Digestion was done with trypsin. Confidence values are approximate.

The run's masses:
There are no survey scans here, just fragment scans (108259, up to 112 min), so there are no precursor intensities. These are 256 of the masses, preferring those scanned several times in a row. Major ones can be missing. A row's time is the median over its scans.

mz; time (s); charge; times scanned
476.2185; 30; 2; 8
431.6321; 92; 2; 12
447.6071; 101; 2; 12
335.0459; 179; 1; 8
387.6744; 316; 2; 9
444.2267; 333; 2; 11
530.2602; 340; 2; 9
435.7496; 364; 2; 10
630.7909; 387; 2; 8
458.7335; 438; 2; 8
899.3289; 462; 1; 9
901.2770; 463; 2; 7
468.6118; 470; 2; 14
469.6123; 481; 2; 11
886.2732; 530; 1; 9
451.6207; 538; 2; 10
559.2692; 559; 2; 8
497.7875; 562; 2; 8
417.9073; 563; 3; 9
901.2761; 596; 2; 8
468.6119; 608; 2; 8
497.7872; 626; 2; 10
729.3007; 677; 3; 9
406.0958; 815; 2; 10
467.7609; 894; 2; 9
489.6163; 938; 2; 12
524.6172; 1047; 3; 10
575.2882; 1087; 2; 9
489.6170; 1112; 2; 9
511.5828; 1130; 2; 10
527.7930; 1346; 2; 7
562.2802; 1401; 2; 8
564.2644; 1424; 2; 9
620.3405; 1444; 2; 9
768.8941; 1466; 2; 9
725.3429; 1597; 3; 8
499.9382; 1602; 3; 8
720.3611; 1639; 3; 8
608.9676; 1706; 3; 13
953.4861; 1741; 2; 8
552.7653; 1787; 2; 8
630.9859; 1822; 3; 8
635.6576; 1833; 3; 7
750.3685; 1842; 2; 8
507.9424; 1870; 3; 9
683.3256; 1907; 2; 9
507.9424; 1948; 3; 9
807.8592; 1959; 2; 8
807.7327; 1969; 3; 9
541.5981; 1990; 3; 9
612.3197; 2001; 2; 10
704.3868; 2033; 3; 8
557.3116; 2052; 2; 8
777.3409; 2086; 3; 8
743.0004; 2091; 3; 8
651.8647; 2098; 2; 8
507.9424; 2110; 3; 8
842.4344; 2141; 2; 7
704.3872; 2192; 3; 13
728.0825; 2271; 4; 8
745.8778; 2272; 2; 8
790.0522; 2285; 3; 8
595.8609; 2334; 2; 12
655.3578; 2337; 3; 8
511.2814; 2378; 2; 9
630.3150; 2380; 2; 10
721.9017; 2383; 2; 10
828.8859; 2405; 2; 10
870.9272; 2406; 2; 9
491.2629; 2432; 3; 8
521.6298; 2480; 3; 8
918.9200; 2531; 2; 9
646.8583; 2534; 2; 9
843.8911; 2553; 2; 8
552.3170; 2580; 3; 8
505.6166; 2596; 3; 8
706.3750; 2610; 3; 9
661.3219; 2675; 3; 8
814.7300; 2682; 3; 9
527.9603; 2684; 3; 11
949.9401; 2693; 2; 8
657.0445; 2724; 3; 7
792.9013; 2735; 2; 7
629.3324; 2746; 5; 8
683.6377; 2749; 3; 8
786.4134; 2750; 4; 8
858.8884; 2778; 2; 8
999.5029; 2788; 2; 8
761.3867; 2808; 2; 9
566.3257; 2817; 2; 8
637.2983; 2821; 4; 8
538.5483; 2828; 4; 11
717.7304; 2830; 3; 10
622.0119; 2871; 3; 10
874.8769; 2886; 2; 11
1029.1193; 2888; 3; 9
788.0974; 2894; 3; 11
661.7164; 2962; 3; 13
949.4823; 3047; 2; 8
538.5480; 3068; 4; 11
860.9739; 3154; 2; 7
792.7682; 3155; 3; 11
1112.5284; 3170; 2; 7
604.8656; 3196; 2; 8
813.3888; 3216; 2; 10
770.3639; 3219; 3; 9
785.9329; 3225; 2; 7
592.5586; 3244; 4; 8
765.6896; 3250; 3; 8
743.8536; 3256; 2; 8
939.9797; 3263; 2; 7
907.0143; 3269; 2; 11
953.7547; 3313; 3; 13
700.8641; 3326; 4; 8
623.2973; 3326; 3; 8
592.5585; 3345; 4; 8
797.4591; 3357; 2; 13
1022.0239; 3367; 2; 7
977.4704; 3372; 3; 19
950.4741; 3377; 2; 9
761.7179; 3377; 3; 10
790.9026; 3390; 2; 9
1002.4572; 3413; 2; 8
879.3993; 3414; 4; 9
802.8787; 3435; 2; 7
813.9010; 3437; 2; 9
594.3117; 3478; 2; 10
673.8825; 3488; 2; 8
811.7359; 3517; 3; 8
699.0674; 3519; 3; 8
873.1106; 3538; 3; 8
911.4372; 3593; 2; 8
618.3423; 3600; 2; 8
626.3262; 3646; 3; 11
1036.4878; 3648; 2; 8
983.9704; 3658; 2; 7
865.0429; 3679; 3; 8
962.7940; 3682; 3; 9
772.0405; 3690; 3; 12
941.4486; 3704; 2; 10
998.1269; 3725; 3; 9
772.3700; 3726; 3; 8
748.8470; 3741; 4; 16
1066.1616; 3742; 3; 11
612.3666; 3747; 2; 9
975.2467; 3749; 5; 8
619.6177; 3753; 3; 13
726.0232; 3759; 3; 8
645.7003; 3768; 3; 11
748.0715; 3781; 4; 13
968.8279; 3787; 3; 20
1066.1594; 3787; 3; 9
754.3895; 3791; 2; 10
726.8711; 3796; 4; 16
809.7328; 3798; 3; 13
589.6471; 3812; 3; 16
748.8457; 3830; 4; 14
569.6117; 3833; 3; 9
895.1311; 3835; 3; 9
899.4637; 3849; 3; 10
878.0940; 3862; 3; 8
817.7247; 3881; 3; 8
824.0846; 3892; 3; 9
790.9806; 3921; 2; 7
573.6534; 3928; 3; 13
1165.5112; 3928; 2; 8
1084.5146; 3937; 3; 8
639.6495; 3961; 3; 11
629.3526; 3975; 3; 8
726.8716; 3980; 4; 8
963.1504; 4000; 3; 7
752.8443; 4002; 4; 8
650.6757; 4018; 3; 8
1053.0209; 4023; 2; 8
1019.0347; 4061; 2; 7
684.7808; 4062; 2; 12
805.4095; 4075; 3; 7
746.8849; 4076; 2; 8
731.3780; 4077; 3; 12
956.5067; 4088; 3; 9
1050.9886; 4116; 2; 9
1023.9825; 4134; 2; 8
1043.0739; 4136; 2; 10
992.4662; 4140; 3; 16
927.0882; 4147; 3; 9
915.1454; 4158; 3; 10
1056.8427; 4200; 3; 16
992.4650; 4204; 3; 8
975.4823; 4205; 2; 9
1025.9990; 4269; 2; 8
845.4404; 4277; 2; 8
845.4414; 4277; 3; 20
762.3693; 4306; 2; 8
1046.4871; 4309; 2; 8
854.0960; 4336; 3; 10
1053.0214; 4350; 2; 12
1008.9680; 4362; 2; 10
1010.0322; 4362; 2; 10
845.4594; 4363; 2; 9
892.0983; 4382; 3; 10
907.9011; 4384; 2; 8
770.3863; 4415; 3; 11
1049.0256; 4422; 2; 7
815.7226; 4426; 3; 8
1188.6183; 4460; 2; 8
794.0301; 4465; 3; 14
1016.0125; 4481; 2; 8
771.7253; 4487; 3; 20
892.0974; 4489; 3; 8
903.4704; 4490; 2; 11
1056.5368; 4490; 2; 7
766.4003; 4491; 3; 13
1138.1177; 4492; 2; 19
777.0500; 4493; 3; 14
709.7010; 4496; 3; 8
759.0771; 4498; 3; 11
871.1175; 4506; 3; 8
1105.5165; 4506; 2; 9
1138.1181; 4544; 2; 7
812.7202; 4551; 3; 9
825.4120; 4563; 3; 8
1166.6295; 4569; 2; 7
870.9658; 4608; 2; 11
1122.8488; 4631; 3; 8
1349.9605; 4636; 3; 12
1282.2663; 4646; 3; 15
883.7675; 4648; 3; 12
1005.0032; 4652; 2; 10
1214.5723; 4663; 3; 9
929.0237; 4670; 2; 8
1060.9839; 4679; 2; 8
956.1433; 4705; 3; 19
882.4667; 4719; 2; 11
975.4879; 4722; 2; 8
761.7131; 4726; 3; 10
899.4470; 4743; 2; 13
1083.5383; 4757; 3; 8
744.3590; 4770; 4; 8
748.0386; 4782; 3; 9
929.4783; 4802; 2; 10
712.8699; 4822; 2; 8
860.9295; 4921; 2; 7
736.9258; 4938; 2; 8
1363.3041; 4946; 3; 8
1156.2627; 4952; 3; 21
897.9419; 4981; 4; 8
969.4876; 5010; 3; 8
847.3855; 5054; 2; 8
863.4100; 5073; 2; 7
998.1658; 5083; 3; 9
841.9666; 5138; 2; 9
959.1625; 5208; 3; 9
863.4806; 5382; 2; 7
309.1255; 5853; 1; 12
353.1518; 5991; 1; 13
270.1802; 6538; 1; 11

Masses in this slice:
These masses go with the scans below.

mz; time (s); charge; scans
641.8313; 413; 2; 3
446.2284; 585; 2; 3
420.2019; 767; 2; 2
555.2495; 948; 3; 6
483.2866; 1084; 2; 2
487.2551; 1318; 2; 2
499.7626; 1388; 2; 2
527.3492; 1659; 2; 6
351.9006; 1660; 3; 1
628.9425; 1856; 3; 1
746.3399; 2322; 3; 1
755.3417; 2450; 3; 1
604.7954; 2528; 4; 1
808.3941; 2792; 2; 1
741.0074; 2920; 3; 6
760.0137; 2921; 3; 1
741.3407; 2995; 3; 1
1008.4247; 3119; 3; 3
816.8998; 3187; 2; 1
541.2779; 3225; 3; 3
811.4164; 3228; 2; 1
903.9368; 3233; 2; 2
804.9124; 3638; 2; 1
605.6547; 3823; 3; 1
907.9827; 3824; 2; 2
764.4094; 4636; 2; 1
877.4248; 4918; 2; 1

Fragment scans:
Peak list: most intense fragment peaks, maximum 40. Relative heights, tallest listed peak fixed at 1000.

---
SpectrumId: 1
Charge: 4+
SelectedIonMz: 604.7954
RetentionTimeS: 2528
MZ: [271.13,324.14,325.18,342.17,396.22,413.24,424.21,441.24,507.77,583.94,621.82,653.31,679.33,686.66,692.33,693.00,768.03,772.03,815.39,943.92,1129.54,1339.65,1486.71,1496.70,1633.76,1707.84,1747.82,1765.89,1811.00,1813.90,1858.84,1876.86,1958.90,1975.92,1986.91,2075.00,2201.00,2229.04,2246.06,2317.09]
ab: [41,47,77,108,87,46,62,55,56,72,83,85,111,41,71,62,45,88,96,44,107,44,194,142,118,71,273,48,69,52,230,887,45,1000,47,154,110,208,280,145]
Fragment assignments: y6 815.39, y8^2 507.77, y9 1129.54, y10^2 621.82, y11^2 679.33, y12 1486.71, y13 1633.76, y14 1747.82, y15 1876.86, y16 1975.92, y17 2075.00, y17^3 692.33, y19 2246.06, y20 2317.09, b4 342.17, b5 441.24, y11-18 1339.65, y15-18 1858.84, y16-17 1958.90, y19-17 2229.04, b5-17 424.21
Proposed sequence: VAGNVVENFEDIDKAPEERER
ID confidence: firm, 99%
Alternatives: none found

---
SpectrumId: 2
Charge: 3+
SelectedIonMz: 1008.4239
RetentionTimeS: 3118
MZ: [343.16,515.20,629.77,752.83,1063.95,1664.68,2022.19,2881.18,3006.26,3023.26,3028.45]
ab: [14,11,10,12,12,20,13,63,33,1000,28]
Fragment assignments: y26 2881.18, b4 343.16, b6 515.20, b13^2 629.77, b17 1664.68
Proposed sequence: AAAEGDGDMINGRGDAYC[Carbamidomethyl]GMLNC[Carbamidomethyl]SYNLK
ID confidence: tentative, 60%
Alternatives: none found

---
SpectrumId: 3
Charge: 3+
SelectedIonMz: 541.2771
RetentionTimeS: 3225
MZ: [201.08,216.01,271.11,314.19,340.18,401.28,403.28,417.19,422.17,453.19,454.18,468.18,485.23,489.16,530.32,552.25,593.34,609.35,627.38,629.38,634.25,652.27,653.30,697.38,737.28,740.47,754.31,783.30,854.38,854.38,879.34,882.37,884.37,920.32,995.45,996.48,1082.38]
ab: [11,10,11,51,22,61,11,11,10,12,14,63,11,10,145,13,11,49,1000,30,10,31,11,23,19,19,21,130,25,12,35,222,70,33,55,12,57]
Fragment assignments: y3 401.28, y4 530.32, y5 627.38, y5^2 314.19, y6 740.47, b4 468.18, b6 652.27, b7 783.30, b8 882.37, b9 995.45, y5-18 609.35, b6-18 634.25, a8 854.38, IPE internal 340.18, HPSM internal 453.19
Proposed sequence: NDTHPSMVIPELIR
ID confidence: firm, 99%
Alternatives: none found

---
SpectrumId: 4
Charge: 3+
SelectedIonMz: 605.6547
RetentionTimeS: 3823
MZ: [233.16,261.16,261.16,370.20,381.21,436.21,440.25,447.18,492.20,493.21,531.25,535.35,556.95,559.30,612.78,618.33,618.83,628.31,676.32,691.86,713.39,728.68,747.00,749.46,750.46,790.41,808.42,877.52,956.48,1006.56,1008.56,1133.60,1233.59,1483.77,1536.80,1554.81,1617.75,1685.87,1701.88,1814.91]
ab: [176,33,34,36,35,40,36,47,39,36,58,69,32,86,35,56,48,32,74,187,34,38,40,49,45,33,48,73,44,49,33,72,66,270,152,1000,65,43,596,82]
Fragment assignments: y4 535.35, y6 749.46, y7 877.52, y8 1006.56, y10^2 618.33, y11^2 691.86, y12 1483.77, y13 1554.81, y14 1701.88, b2 261.16, y9-17^2 559.30, y13-18 1536.80, a2 233.16
Proposed sequence: IFATFTQEQVDKIFK
ID confidence: firm, 99%
Alternatives: none found

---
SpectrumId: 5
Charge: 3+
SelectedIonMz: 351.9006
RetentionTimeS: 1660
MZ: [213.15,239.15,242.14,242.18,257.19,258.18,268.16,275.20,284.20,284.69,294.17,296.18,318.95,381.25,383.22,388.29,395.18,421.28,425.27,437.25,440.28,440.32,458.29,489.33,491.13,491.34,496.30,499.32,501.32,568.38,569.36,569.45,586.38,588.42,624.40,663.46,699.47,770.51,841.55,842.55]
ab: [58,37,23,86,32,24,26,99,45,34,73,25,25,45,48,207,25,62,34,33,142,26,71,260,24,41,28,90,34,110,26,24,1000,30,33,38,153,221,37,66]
Fragment assignments: y3 388.29, y4 489.33, y5 586.38, y6 699.47, y7 770.51, y8 841.55, y8^2 421.28, b3 284.20, y2-17 258.18, y5-18 568.38, y5-17 569.36, y5-18^2 284.69, IK internal 242.18, ALPT internal 383.22, LPTI internal 425.27
Proposed sequence: LVAALPTIKK
ID confidence: firm, 99%
Alternatives: none found

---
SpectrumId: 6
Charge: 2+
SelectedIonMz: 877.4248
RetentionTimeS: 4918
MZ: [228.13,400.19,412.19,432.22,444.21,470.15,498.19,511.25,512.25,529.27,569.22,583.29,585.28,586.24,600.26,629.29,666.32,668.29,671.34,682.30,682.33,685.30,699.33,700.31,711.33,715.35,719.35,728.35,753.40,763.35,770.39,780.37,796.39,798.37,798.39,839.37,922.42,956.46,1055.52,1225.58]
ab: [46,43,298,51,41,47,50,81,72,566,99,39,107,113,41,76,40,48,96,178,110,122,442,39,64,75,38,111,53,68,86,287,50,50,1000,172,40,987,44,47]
Fragment assignments: y3 432.22, y4 529.27, y5 715.35, y8 956.46, y9 1055.52, b7 699.33, b8 798.39, b12 1225.58, y4-17 512.25, b7-17 682.30
Proposed sequence: IVNGEDAVPGSWPWQV
ID confidence: good, 90%
Alternatives: none found

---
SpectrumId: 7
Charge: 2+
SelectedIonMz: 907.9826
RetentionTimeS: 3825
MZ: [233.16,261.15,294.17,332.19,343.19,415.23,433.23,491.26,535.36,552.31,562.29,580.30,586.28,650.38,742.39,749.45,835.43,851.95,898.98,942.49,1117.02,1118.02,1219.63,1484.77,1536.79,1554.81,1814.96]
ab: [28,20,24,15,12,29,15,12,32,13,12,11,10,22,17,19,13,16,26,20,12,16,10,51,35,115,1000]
The same neutral mass as scan 4, at another charge and at about the same time. Shared peaks include scan 4's y4, y6 and y13.
Fragment assignments: y4 535.36, y5 650.38, y6 749.45, y12^2 742.39, y13 1554.81, b3 332.19, b4 433.23, b5 580.30, y13-18 1536.79, b4-18 415.23, b5-18 562.29, a2 233.16, p-18^2 898.98, p 1814.96, VDK internal 343.19
Proposed sequence: IFATFTQEQVDKIFK
ID confidence: good, 90%
Alternatives: none found

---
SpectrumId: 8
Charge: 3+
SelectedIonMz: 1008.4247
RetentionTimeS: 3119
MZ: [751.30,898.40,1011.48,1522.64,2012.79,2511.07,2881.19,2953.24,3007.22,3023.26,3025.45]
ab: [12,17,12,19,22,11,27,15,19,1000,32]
Fragment assignments: y7 898.40, y8 1011.48, y12 1522.64, y26 2881.19, b16^2 751.30, b20 2012.79, p 3023.26
Proposed sequence: AAAEGDGDMINGRGDAYC[Carbamidomethyl]GMLNC[Carbamidomethyl]SYNLK
ID confidence: tentative, 60%
Alternatives: none found

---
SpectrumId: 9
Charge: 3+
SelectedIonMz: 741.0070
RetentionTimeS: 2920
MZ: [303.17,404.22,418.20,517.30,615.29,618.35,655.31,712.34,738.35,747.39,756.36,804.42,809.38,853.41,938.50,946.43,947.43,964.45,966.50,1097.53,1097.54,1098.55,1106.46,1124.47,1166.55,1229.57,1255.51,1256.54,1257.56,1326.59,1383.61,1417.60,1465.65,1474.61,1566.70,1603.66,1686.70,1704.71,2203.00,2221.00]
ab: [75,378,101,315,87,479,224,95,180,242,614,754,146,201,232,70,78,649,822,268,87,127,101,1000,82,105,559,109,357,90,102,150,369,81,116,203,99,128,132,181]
Fragment assignments: y2 303.17, y3 404.22, y4 517.30, y5 618.35, y6 747.39, y7 804.42, y8 964.45, y9 1124.47, y10 1255.51, y12 1465.65, y13 1566.70, b6 655.31, b7 756.36, b8 853.41, b9 966.50, b10 1097.54, b11 1257.56, b12 1417.60, b13 1474.61, b14 1603.66, b15 1704.71, y8-18 946.43, y8-17 947.43, y9-18 1106.46, b7-18 738.35, b8-18^2 418.20, b15-18 1686.70, a9 938.50, a11 1229.57, p 2221.00
Proposed sequence: AFEHGITPIMC[Carbamidomethyl]C[Carbamidomethyl]GETLTQR
ID confidence: firm, 99%
Alternatives: none found

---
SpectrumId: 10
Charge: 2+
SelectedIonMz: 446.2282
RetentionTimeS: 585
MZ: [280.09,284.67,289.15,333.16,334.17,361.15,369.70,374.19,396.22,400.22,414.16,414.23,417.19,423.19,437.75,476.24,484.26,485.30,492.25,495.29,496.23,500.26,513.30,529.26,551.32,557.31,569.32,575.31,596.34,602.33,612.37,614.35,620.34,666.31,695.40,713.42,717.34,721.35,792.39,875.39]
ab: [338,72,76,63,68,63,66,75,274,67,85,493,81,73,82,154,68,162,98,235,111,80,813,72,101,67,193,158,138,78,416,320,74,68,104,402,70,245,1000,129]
Fragment assignments: y2 280.09, y4 492.25, y5 620.34, y7 792.39, b4 400.22, b5 513.30, b6 612.37, b7 713.42, y3-18 361.15, y5-18 602.33, b5-18 495.29, b7-18 695.40, a5 485.30, GDKI internal 414.23
Proposed sequence: VGDKIVTC[Carbamidomethyl]
ID confidence: firm, 99%
Alternatives: none found

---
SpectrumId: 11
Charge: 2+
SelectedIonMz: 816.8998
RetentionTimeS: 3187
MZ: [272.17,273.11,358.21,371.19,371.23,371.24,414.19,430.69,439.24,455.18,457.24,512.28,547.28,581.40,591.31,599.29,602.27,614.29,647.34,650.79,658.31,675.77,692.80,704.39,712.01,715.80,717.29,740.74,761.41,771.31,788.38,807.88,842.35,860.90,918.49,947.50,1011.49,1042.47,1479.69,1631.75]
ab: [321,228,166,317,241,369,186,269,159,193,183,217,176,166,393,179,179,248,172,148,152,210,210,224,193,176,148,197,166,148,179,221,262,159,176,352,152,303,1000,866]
Fragment assignments: y2 272.17, y3 371.24, y5 591.31, y6 704.39, y8 947.50, b3 371.19, b8 1042.47, p-18^2 807.88
Proposed sequence: IQEEWDQIGYVPR
ID confidence: good, 90%
Alternatives: none found

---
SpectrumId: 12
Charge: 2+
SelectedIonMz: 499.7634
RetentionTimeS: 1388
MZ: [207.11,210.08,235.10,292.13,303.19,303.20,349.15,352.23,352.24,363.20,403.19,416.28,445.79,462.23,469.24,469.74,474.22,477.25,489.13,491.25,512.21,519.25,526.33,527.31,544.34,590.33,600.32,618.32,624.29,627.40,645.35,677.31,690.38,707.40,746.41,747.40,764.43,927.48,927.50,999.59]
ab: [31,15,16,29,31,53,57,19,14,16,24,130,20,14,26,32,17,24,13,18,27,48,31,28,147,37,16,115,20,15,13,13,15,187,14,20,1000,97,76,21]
Fragment assignments: y3 303.20, y4 416.28, y5 544.34, y6 707.40, y7 764.43, y8 927.50, b2 235.10, b3 292.13, y5-17 527.31, y6-17 690.38, y7-17 747.40, a2 207.11, p-17^2 491.25, GYQ internal 349.15, GYQL internal 462.23, YGYQ internal 512.21
Proposed sequence: AYGYQLGVK
ID confidence: firm, 99%
Alternatives: none found

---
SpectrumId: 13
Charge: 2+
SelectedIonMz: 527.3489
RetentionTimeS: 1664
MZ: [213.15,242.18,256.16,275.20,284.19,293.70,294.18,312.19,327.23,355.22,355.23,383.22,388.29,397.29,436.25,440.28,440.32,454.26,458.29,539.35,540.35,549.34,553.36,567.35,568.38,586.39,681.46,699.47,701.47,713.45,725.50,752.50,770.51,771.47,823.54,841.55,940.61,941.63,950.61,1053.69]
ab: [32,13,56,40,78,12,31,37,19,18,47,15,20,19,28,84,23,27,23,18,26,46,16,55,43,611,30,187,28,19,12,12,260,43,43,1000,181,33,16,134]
Same neutral mass as scan 5, in a different charge state and at about the same time. The peaks in common include scan 5's b3, y3, y5, y6, y7 and y8.
Fragment assignments: y2 275.20, y3 388.29, y5 586.39, y5^2 293.70, y6 699.47, y7 770.51, y8 841.55, y9 940.61, b2 213.15, b3 284.19, b4 355.23, y5-18 568.38, y6-18 681.46, y7-18 752.50, y8-18 823.54, p 1053.69, IK internal 242.18, LPT-18 internal 294.18, LPT internal 312.19, ALPT internal 383.22, PTIK internal 440.28
Proposed sequence: LVAALPTIKK
ID confidence: firm, 99%
Alternatives: none found

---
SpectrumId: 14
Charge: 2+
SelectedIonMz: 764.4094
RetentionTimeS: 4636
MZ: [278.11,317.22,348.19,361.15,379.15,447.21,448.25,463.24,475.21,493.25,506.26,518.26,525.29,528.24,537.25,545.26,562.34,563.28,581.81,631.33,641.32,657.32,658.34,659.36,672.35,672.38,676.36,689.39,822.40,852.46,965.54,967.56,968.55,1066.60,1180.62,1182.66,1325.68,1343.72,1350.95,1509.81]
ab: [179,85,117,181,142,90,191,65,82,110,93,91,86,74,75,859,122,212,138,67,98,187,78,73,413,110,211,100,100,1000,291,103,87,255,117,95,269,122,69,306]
Fragment assignments: y3 317.22, y4 448.25, y6 689.39, y7 852.46, y8 965.54, y9 1066.60, y10 1180.62, y11^2 672.35, b3 348.19, b5 563.28, b6 676.36, y6-17 672.38, y9-17^2 525.29, y10-18^2 581.81, y11-18 1325.68, b5-18 545.26, b6-18 658.34, b7-17 822.40, TIYQ internal 506.26
Proposed sequence: AIYNTIYQLMAVK
ID confidence: firm, 99%
Alternatives: none found

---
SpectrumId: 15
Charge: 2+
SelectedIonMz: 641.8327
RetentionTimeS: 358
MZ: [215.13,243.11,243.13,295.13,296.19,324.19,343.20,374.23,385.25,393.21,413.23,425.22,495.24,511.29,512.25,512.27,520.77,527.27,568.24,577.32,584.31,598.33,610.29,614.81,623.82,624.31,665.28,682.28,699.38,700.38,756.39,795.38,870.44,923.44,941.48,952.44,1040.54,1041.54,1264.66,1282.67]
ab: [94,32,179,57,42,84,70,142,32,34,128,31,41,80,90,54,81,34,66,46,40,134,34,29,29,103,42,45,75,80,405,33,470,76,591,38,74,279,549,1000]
Fragment assignments: y3 374.23, y4 511.29, y5 598.33, y6 699.38, y7 756.39, y8 870.44, y9 941.48, y10 1040.54, y10^2 520.77, y11^2 577.32, b2 243.13, b4 413.23, b5 527.27, b6 584.31, b10^2 512.25, y10-17^2 512.27, b3-18 324.19, a2 215.13, p 1282.67
Proposed sequence: ELVANGTSHNIK
ID confidence: firm, 99%
Alternatives: none found

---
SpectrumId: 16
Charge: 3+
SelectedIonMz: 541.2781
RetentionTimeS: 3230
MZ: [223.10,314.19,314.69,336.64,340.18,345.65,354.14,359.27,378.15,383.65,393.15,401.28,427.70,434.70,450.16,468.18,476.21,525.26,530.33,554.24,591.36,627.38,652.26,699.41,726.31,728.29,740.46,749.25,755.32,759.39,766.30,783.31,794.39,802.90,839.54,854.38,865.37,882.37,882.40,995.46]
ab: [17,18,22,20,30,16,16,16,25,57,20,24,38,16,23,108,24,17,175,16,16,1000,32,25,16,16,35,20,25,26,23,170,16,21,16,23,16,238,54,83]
Same precursor as scan 3 and at about the same time. Recurring here: that scan's b7, b8, b9, y3, y4, y5, y5^2 and y6.
Fragment assignments: y3 401.28, y4 530.33, y5 627.38, y5^2 314.19, y6 740.46, y7 839.54, b4 468.18, b6 652.26, b7 783.31, b8 882.37, b9 995.46, b4-18 450.16, a8 854.38, DTH internal 354.14
Proposed sequence: NDTHPSMVIPELIR
ID confidence: firm, 99%
Alternatives: none found

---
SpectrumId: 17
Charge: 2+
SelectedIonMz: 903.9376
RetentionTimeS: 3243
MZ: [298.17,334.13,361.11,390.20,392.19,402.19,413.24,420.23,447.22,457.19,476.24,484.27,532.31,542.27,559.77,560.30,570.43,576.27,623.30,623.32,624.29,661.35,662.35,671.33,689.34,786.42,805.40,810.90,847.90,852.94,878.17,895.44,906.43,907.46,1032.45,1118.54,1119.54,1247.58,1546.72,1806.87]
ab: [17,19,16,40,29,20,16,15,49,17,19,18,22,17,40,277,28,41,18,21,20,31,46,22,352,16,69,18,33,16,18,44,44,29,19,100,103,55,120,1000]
Fragment assignments: y5 623.32, y10 1118.54, y10^2 559.77, y11 1247.58, y11^2 624.29, y14 1546.72, b3 390.20, b4 447.22, b5 560.30, b6 689.34, b7 786.42, b6-18 671.33, a6 661.35, p-17^2 895.44, p 1806.87, y10+i 1119.54
Proposed sequence: LFEGIEPDPSVETVM[Oxidation]K
ID confidence: good, 90%
Alternatives: none found

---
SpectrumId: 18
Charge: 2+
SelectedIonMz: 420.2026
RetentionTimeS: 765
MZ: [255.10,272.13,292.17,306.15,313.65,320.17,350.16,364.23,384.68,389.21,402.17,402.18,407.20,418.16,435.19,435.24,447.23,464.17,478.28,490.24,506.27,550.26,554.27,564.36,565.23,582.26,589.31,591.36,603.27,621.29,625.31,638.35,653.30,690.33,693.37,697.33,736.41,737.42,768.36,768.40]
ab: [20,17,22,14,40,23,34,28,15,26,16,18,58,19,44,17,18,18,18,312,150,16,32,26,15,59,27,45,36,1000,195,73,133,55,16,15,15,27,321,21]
Fragment assignments: y3 350.16, y4 506.27, y5 621.29, y6 768.36, y6^2 384.68, b4 490.24, b5 653.30, a5 625.31, RY internal 320.17, DRY internal 435.19, FDRY internal 582.26
Proposed sequence: AFDRYPA
ID confidence: firm, 99%
Alternatives: none found

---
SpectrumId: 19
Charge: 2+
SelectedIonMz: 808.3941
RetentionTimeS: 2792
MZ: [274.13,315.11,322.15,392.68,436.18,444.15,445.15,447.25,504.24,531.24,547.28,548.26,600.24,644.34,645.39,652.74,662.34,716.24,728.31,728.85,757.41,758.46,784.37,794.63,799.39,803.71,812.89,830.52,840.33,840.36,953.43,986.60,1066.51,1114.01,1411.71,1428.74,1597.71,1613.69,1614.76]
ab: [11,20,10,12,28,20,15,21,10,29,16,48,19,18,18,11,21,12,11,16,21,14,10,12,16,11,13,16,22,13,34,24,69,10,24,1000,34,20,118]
Fragment assignments: y7 840.33, y8 953.43, y9 1066.51, y12^2 728.85, b4 436.18, b6 662.34, b6-18 644.34, b7-18 757.41, p-17^2 799.39, p 1614.76
Proposed sequence: TGNYLLLNGDYESR selected as M+1
ID confidence: good, 85%
Alternatives: none found

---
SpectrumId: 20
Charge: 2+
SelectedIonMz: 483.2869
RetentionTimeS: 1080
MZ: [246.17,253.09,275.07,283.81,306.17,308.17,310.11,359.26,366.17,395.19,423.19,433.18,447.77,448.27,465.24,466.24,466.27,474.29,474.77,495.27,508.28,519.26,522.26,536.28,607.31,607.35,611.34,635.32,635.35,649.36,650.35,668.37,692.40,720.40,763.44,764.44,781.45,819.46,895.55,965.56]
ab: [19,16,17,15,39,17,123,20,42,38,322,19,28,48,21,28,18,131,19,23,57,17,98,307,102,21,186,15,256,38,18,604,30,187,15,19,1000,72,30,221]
Fragment assignments: y2 246.17, y3 359.26, y4 474.29, y5 611.34, y5^2 306.17, y6 668.37, y7 781.45, y8^2 447.77, b6 607.31, b7 720.40, b8 819.46, y6-18 650.35, y7-18 763.44, y7-17 764.44, a7 692.40, p-17^2 474.77, p 965.56, HD internal 253.09, LGH internal 308.17, GHD internal 310.11, HDI internal 366.17, LGHD internal 423.19
Proposed sequence: AILGHDIVK
ID confidence: firm, 99%
Alternatives: none found

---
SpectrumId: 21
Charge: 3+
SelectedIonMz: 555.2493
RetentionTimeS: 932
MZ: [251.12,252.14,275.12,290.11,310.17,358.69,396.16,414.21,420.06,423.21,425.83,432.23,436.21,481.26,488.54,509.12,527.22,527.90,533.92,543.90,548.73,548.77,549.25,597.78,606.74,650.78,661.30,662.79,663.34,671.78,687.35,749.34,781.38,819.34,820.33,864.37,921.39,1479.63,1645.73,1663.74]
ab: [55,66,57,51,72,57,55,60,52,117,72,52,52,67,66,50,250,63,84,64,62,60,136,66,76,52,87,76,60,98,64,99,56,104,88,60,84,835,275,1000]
Fragment assignments: y2 310.17, y4 527.22, y6 819.34, y11^2 671.78, y12 1479.63, b6 687.35, b8^2 423.21, b11^2 597.78, y9-18^2 548.73, y10-17^2 606.74, y11-18^2 662.79, b8-18^2 414.21, p-18^3 549.25, p 1663.74
Proposed sequence: ALHLDHGTYEGC[Carbamidomethyl]YK
ID confidence: firm, 99%
Alternatives: none found

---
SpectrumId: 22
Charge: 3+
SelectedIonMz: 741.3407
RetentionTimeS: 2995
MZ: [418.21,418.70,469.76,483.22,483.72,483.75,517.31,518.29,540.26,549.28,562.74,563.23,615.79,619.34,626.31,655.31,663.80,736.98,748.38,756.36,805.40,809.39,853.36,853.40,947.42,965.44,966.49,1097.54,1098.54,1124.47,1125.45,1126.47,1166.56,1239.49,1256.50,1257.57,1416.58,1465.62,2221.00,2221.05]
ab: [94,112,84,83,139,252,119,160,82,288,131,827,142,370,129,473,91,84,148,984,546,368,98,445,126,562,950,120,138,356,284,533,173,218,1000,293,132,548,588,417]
Relative to scan 9, the neutral mass is about 1.00 Da heavier. The peaks in common include that scan's b6, b7, b8, b9, b10 and b11. Moved by the same mass: that scan's y7 to 805.40, y8 to 965.44, y9 to 1125.45, y10 to 1256.50.
Fragment assignments: y4 518.29, y5 619.34, y6 748.38, y7 805.40, y8 965.44, y8^2 483.22, y9 1125.45, y9^2 563.23, y10 1256.50, b6 655.31, b7 756.36, b8 853.40, b9 966.49, b9^2 483.75, b10 1097.54, b10^2 549.28, b11 1257.57, y8-18 947.42, b8-18^2 418.21, b10-18^2 540.26, b10+i 1098.54
Proposed sequence: AFEHGITPIMC[Carbamidomethyl]C[Carbamidomethyl]GETLTQ[Deamidated]R
ID confidence: good, 95%
Alternatives: none found

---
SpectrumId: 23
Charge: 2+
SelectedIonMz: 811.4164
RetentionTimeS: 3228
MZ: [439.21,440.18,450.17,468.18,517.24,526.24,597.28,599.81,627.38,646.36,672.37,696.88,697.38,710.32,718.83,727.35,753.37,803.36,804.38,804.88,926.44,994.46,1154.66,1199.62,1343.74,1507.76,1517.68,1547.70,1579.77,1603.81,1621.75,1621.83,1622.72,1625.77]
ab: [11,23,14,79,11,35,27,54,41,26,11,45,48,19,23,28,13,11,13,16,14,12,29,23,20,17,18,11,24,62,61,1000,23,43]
Fragment assignments: y5 627.38, y10 1154.66, y11^2 646.36, y12^2 696.88, y13 1507.76, b4 468.18, b4-18 450.17, a4 440.18, p 1621.83, y12^2+i 697.38
Proposed sequence: NDTHPSMVIPELIR
ID confidence: good, 90%
Alternatives: none found

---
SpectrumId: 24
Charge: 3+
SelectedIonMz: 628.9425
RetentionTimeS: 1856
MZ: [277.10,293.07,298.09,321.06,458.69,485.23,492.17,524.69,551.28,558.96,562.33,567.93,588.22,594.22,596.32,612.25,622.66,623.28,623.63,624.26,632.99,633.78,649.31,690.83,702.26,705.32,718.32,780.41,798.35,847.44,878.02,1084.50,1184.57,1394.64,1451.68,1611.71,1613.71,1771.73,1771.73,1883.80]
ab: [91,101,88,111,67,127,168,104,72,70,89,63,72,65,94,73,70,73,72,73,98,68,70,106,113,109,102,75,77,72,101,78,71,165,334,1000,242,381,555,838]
Fragment assignments: y4 562.33, y7^2 485.23, y8 1084.50, y10^2 649.31, y11 1394.64, y12 1451.68, y13 1611.71, y14 1771.73, b5 588.22, b6 702.26, p-17^3 623.28, DYEW internal 594.22
Proposed sequence: IC[Carbamidomethyl]C[Carbamidomethyl]GPNVDDYEWTKK
ID confidence: firm, 99%
Alternatives: none found

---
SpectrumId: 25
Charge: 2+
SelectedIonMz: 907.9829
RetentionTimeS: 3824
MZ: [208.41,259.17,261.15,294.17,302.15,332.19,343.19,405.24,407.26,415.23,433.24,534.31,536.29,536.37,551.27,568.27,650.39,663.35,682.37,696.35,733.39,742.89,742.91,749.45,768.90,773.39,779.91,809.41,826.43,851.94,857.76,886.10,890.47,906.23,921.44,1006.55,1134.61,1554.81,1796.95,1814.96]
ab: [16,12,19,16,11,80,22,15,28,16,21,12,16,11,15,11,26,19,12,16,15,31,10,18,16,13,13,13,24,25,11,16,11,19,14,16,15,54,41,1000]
Same precursor as scan 7 and at about the same time. The peaks in common include that scan's b3, b4, y5, y6 and y13.
Fragment assignments: y3 407.26, y5 650.39, y6 749.45, y8 1006.55, y9 1134.61, y13 1554.81, b3 332.19, b4 433.24, b7 809.41, y12-18^2 733.39, y13-18^2 768.90, b4-18 415.23, b6-18 663.35, b8-17 921.44, b12-17^2 696.35, b14-17^2 826.43, p 1814.96
Proposed sequence: IFATFTQEQVDKIFK
ID confidence: firm, 99%
Alternatives: none found

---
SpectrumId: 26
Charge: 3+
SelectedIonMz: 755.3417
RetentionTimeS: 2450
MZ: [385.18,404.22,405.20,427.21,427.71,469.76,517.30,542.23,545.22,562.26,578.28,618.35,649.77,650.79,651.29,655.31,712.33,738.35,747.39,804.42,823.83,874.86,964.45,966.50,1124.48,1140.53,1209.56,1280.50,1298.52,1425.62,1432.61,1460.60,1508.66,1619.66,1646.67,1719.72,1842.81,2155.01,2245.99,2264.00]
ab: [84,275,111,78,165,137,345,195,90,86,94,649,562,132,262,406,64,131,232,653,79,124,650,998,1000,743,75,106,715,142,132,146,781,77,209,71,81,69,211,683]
Fragment assignments: no assignments
Proposed sequence: unidentified

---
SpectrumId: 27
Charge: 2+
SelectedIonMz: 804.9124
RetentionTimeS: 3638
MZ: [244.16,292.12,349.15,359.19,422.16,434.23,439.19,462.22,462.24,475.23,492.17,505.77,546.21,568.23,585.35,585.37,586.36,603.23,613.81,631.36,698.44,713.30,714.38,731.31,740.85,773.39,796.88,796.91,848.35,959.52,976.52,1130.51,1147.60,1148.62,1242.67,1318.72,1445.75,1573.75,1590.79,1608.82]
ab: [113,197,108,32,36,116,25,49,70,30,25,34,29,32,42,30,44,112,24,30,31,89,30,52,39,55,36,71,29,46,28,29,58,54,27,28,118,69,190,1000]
Fragment assignments: y2 244.16, y3 359.19, y5 585.37, y6 698.44, y8 976.52, y10 1147.60, y13 1445.75, b2 292.12, b3 349.15, b4 462.24, y8-17 959.52, y11-18 1242.67, y13-18^2 714.38, b7-17 731.31, p 1608.82
Proposed sequence: YQGLGNDYLILDPK
ID confidence: firm, 99%
Alternatives: none found

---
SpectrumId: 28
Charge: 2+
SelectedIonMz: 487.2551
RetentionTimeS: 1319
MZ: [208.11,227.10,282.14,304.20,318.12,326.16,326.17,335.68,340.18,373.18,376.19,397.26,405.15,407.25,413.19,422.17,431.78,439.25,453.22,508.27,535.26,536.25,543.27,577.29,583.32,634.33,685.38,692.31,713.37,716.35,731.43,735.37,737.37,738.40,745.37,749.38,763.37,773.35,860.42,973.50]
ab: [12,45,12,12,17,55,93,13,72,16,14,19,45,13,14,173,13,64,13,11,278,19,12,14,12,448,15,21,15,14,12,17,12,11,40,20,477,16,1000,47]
Fragment assignments: y3 422.17, y4 535.26, y5 634.33, y6 763.37, y7 860.42, b3 340.18, b4 439.25, y2-17 318.12, y3-17 405.15, y6-18^2 373.18, p 973.50, PEV internal 326.17
Proposed sequence: IPEVISC[Carbamidomethyl]R
ID confidence: firm, 98%
Alternatives: none found

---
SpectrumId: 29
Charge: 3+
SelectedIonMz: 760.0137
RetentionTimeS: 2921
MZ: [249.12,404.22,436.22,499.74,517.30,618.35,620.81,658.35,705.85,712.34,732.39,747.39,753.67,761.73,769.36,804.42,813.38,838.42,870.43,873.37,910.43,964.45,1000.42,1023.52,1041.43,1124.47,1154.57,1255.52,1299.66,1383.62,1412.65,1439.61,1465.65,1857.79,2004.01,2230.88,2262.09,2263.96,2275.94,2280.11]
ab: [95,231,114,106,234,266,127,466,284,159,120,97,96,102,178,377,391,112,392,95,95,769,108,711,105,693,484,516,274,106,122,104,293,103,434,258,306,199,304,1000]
Fragment assignments: y3 404.22, y4 517.30, y5 618.35, y6 747.39, y7 804.42, y8 964.45, y9 1124.47, y10 1255.52, y12 1465.65, b6 712.34, b7 813.38, b8 910.43, b9 1023.52, b10 1154.57
Proposed sequence: [Carbamidomethyl]-AFEHGITPIMC[Carbamidomethyl]C[Carbamidomethyl]GETLTQR
ID confidence: speculative, 30%
Alternatives: AFEH[Carbamidomethyl]GITPIMC[Carbamidomethyl]C[Carbamidomethyl]GETLTQR [speculative, 20%]; AFE[Carbamidomethyl]HGITPIMC[Carbamidomethyl]C[Carbamidomethyl]GETLTQR [speculative, 5%]
The fragments leave the site open.

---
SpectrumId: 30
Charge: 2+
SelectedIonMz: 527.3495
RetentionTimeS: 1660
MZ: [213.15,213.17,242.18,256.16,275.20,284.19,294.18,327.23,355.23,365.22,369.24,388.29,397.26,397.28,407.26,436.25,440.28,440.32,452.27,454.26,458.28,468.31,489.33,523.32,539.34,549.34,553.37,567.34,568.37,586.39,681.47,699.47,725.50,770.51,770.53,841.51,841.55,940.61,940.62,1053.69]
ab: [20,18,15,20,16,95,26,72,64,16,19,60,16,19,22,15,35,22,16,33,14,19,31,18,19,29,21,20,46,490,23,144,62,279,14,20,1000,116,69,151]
Same precursor as scan 13 and at about the same time. Shared peaks include scan 13's b3, b4, y3, y5, y6, y7, y8 and y9.
Fragment assignments: y3 388.29, y4 489.33, y5 586.39, y6 699.47, y7 770.51, y8 841.55, y9 940.62, b2 213.15, b3 284.19, b4 355.23, b5 468.31, y5-18 568.37, y6-18 681.47, a4 327.23, a5 440.32, p 1053.69, PTIK internal 440.28
Proposed sequence: LVAALPTIKK
ID confidence: firm, 99%
Alternatives: none found

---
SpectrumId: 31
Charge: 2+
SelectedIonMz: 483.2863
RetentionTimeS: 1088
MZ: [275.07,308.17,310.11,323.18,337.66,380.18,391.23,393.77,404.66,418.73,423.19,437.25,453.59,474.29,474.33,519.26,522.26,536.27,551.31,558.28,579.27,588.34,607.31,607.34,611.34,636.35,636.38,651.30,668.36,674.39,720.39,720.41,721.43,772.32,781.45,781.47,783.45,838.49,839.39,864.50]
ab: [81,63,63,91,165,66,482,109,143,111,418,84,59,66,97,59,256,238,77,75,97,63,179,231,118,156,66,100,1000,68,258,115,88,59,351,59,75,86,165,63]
Same precursor as scan 20 and at about the same time. Recurring here: that scan's b6, b7, y4, y5, y6 and y7.
Fragment assignments: y4 474.29, y5 611.34, y6 668.36, y7 781.45, y7^2 391.23, b6 607.31, b7 720.41, LGH internal 308.17, LGHD internal 423.19
Proposed sequence: AILGHDIVK
ID confidence: firm, 99%
Alternatives: none found

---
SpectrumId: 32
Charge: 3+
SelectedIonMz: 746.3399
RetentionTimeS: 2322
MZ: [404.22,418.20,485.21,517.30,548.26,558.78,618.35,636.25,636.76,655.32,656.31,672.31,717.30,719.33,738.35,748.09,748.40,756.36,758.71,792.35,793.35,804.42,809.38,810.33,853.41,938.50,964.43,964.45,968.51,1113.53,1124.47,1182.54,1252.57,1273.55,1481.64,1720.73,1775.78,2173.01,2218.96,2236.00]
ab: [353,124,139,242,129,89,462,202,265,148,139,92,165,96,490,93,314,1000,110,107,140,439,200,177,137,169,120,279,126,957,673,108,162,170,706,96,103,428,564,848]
Compared with scan 9, this peptide measures about 16.00 Da heavier. Recurring here: scan 9's b7, b8, y3, y4, y5, y7, y8 and y9. Moved by the same mass: scan 9's b10 to 1113.53, b11 to 1273.55, b15 to 1720.73, y12 to 1481.64.
Fragment assignments: y3 404.22, y4 517.30, y5 618.35, y7 804.42, y8 964.45, y9 1124.47, y10^2 636.25, y12 1481.64, b4 485.21, b6 655.32, b7 756.36, b8 853.41, b10 1113.53, b11 1273.55, b12^2 717.30, b14^2 810.33, b15 1720.73, b7-18 738.35, b8-18^2 418.20, b10-18^2 548.26, y10^2+i 636.76
Proposed sequence: AFEHGITPIM[Oxidation]C[Carbamidomethyl]C[Carbamidomethyl]GETLTQR
ID confidence: firm, 99%
Alternatives: none found

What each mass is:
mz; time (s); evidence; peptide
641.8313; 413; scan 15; ELVANGTSHNIK
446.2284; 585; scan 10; VGDKIVTC[Carbamidomethyl]
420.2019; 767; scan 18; AFDRYPA
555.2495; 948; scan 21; ALHLDHGTYEGC[Carbamidomethyl]YK
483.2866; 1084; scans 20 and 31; AILGHDIVK
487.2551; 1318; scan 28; IPEVISC[Carbamidomethyl]R
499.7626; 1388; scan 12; AYGYQLGVK
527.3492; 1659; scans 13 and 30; LVAALPTIKK
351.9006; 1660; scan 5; LVAALPTIKK
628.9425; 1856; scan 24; IC[Carbamidomethyl]C[Carbamidomethyl]GPNVDDYEWTKK
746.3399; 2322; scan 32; AFEHGITPIM[Oxidation]C[Carbamidomethyl]C[Carbamidomethyl]GETLTQR
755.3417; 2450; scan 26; unknown
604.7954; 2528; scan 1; VAGNVVENFEDIDKAPEERER
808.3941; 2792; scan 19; TGNYLLLNGDYESR selected as M+1
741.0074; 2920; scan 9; AFEHGITPIMC[Carbamidomethyl]C[Carbamidomethyl]GETLTQR
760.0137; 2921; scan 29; [Carbamidomethyl]-AFEHGITPIMC[Carbamidomethyl]C[Carbamidomethyl]GETLTQR (only a guess)
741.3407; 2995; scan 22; AFEHGITPIMC[Carbamidomethyl]C[Carbamidomethyl]GETLTQ[Deamidated]R
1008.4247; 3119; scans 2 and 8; AAAEGDGDMINGRGDAYC[Carbamidomethyl]GMLNC[Carbamidomethyl]SYNLK (uncertain)
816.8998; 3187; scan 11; IQEEWDQIGYVPR
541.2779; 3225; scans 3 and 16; NDTHPSMVIPELIR
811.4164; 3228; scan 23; NDTHPSMVIPELIR
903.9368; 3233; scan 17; LFEGIEPDPSVETVM[Oxidation]K
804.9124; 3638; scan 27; YQGLGNDYLILDPK
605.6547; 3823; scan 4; IFATFTQEQVDKIFK
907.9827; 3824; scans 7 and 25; IFATFTQEQVDKIFK
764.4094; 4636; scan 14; AIYNTIYQLMAVK
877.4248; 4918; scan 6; IVNGEDAVPGSWPWQV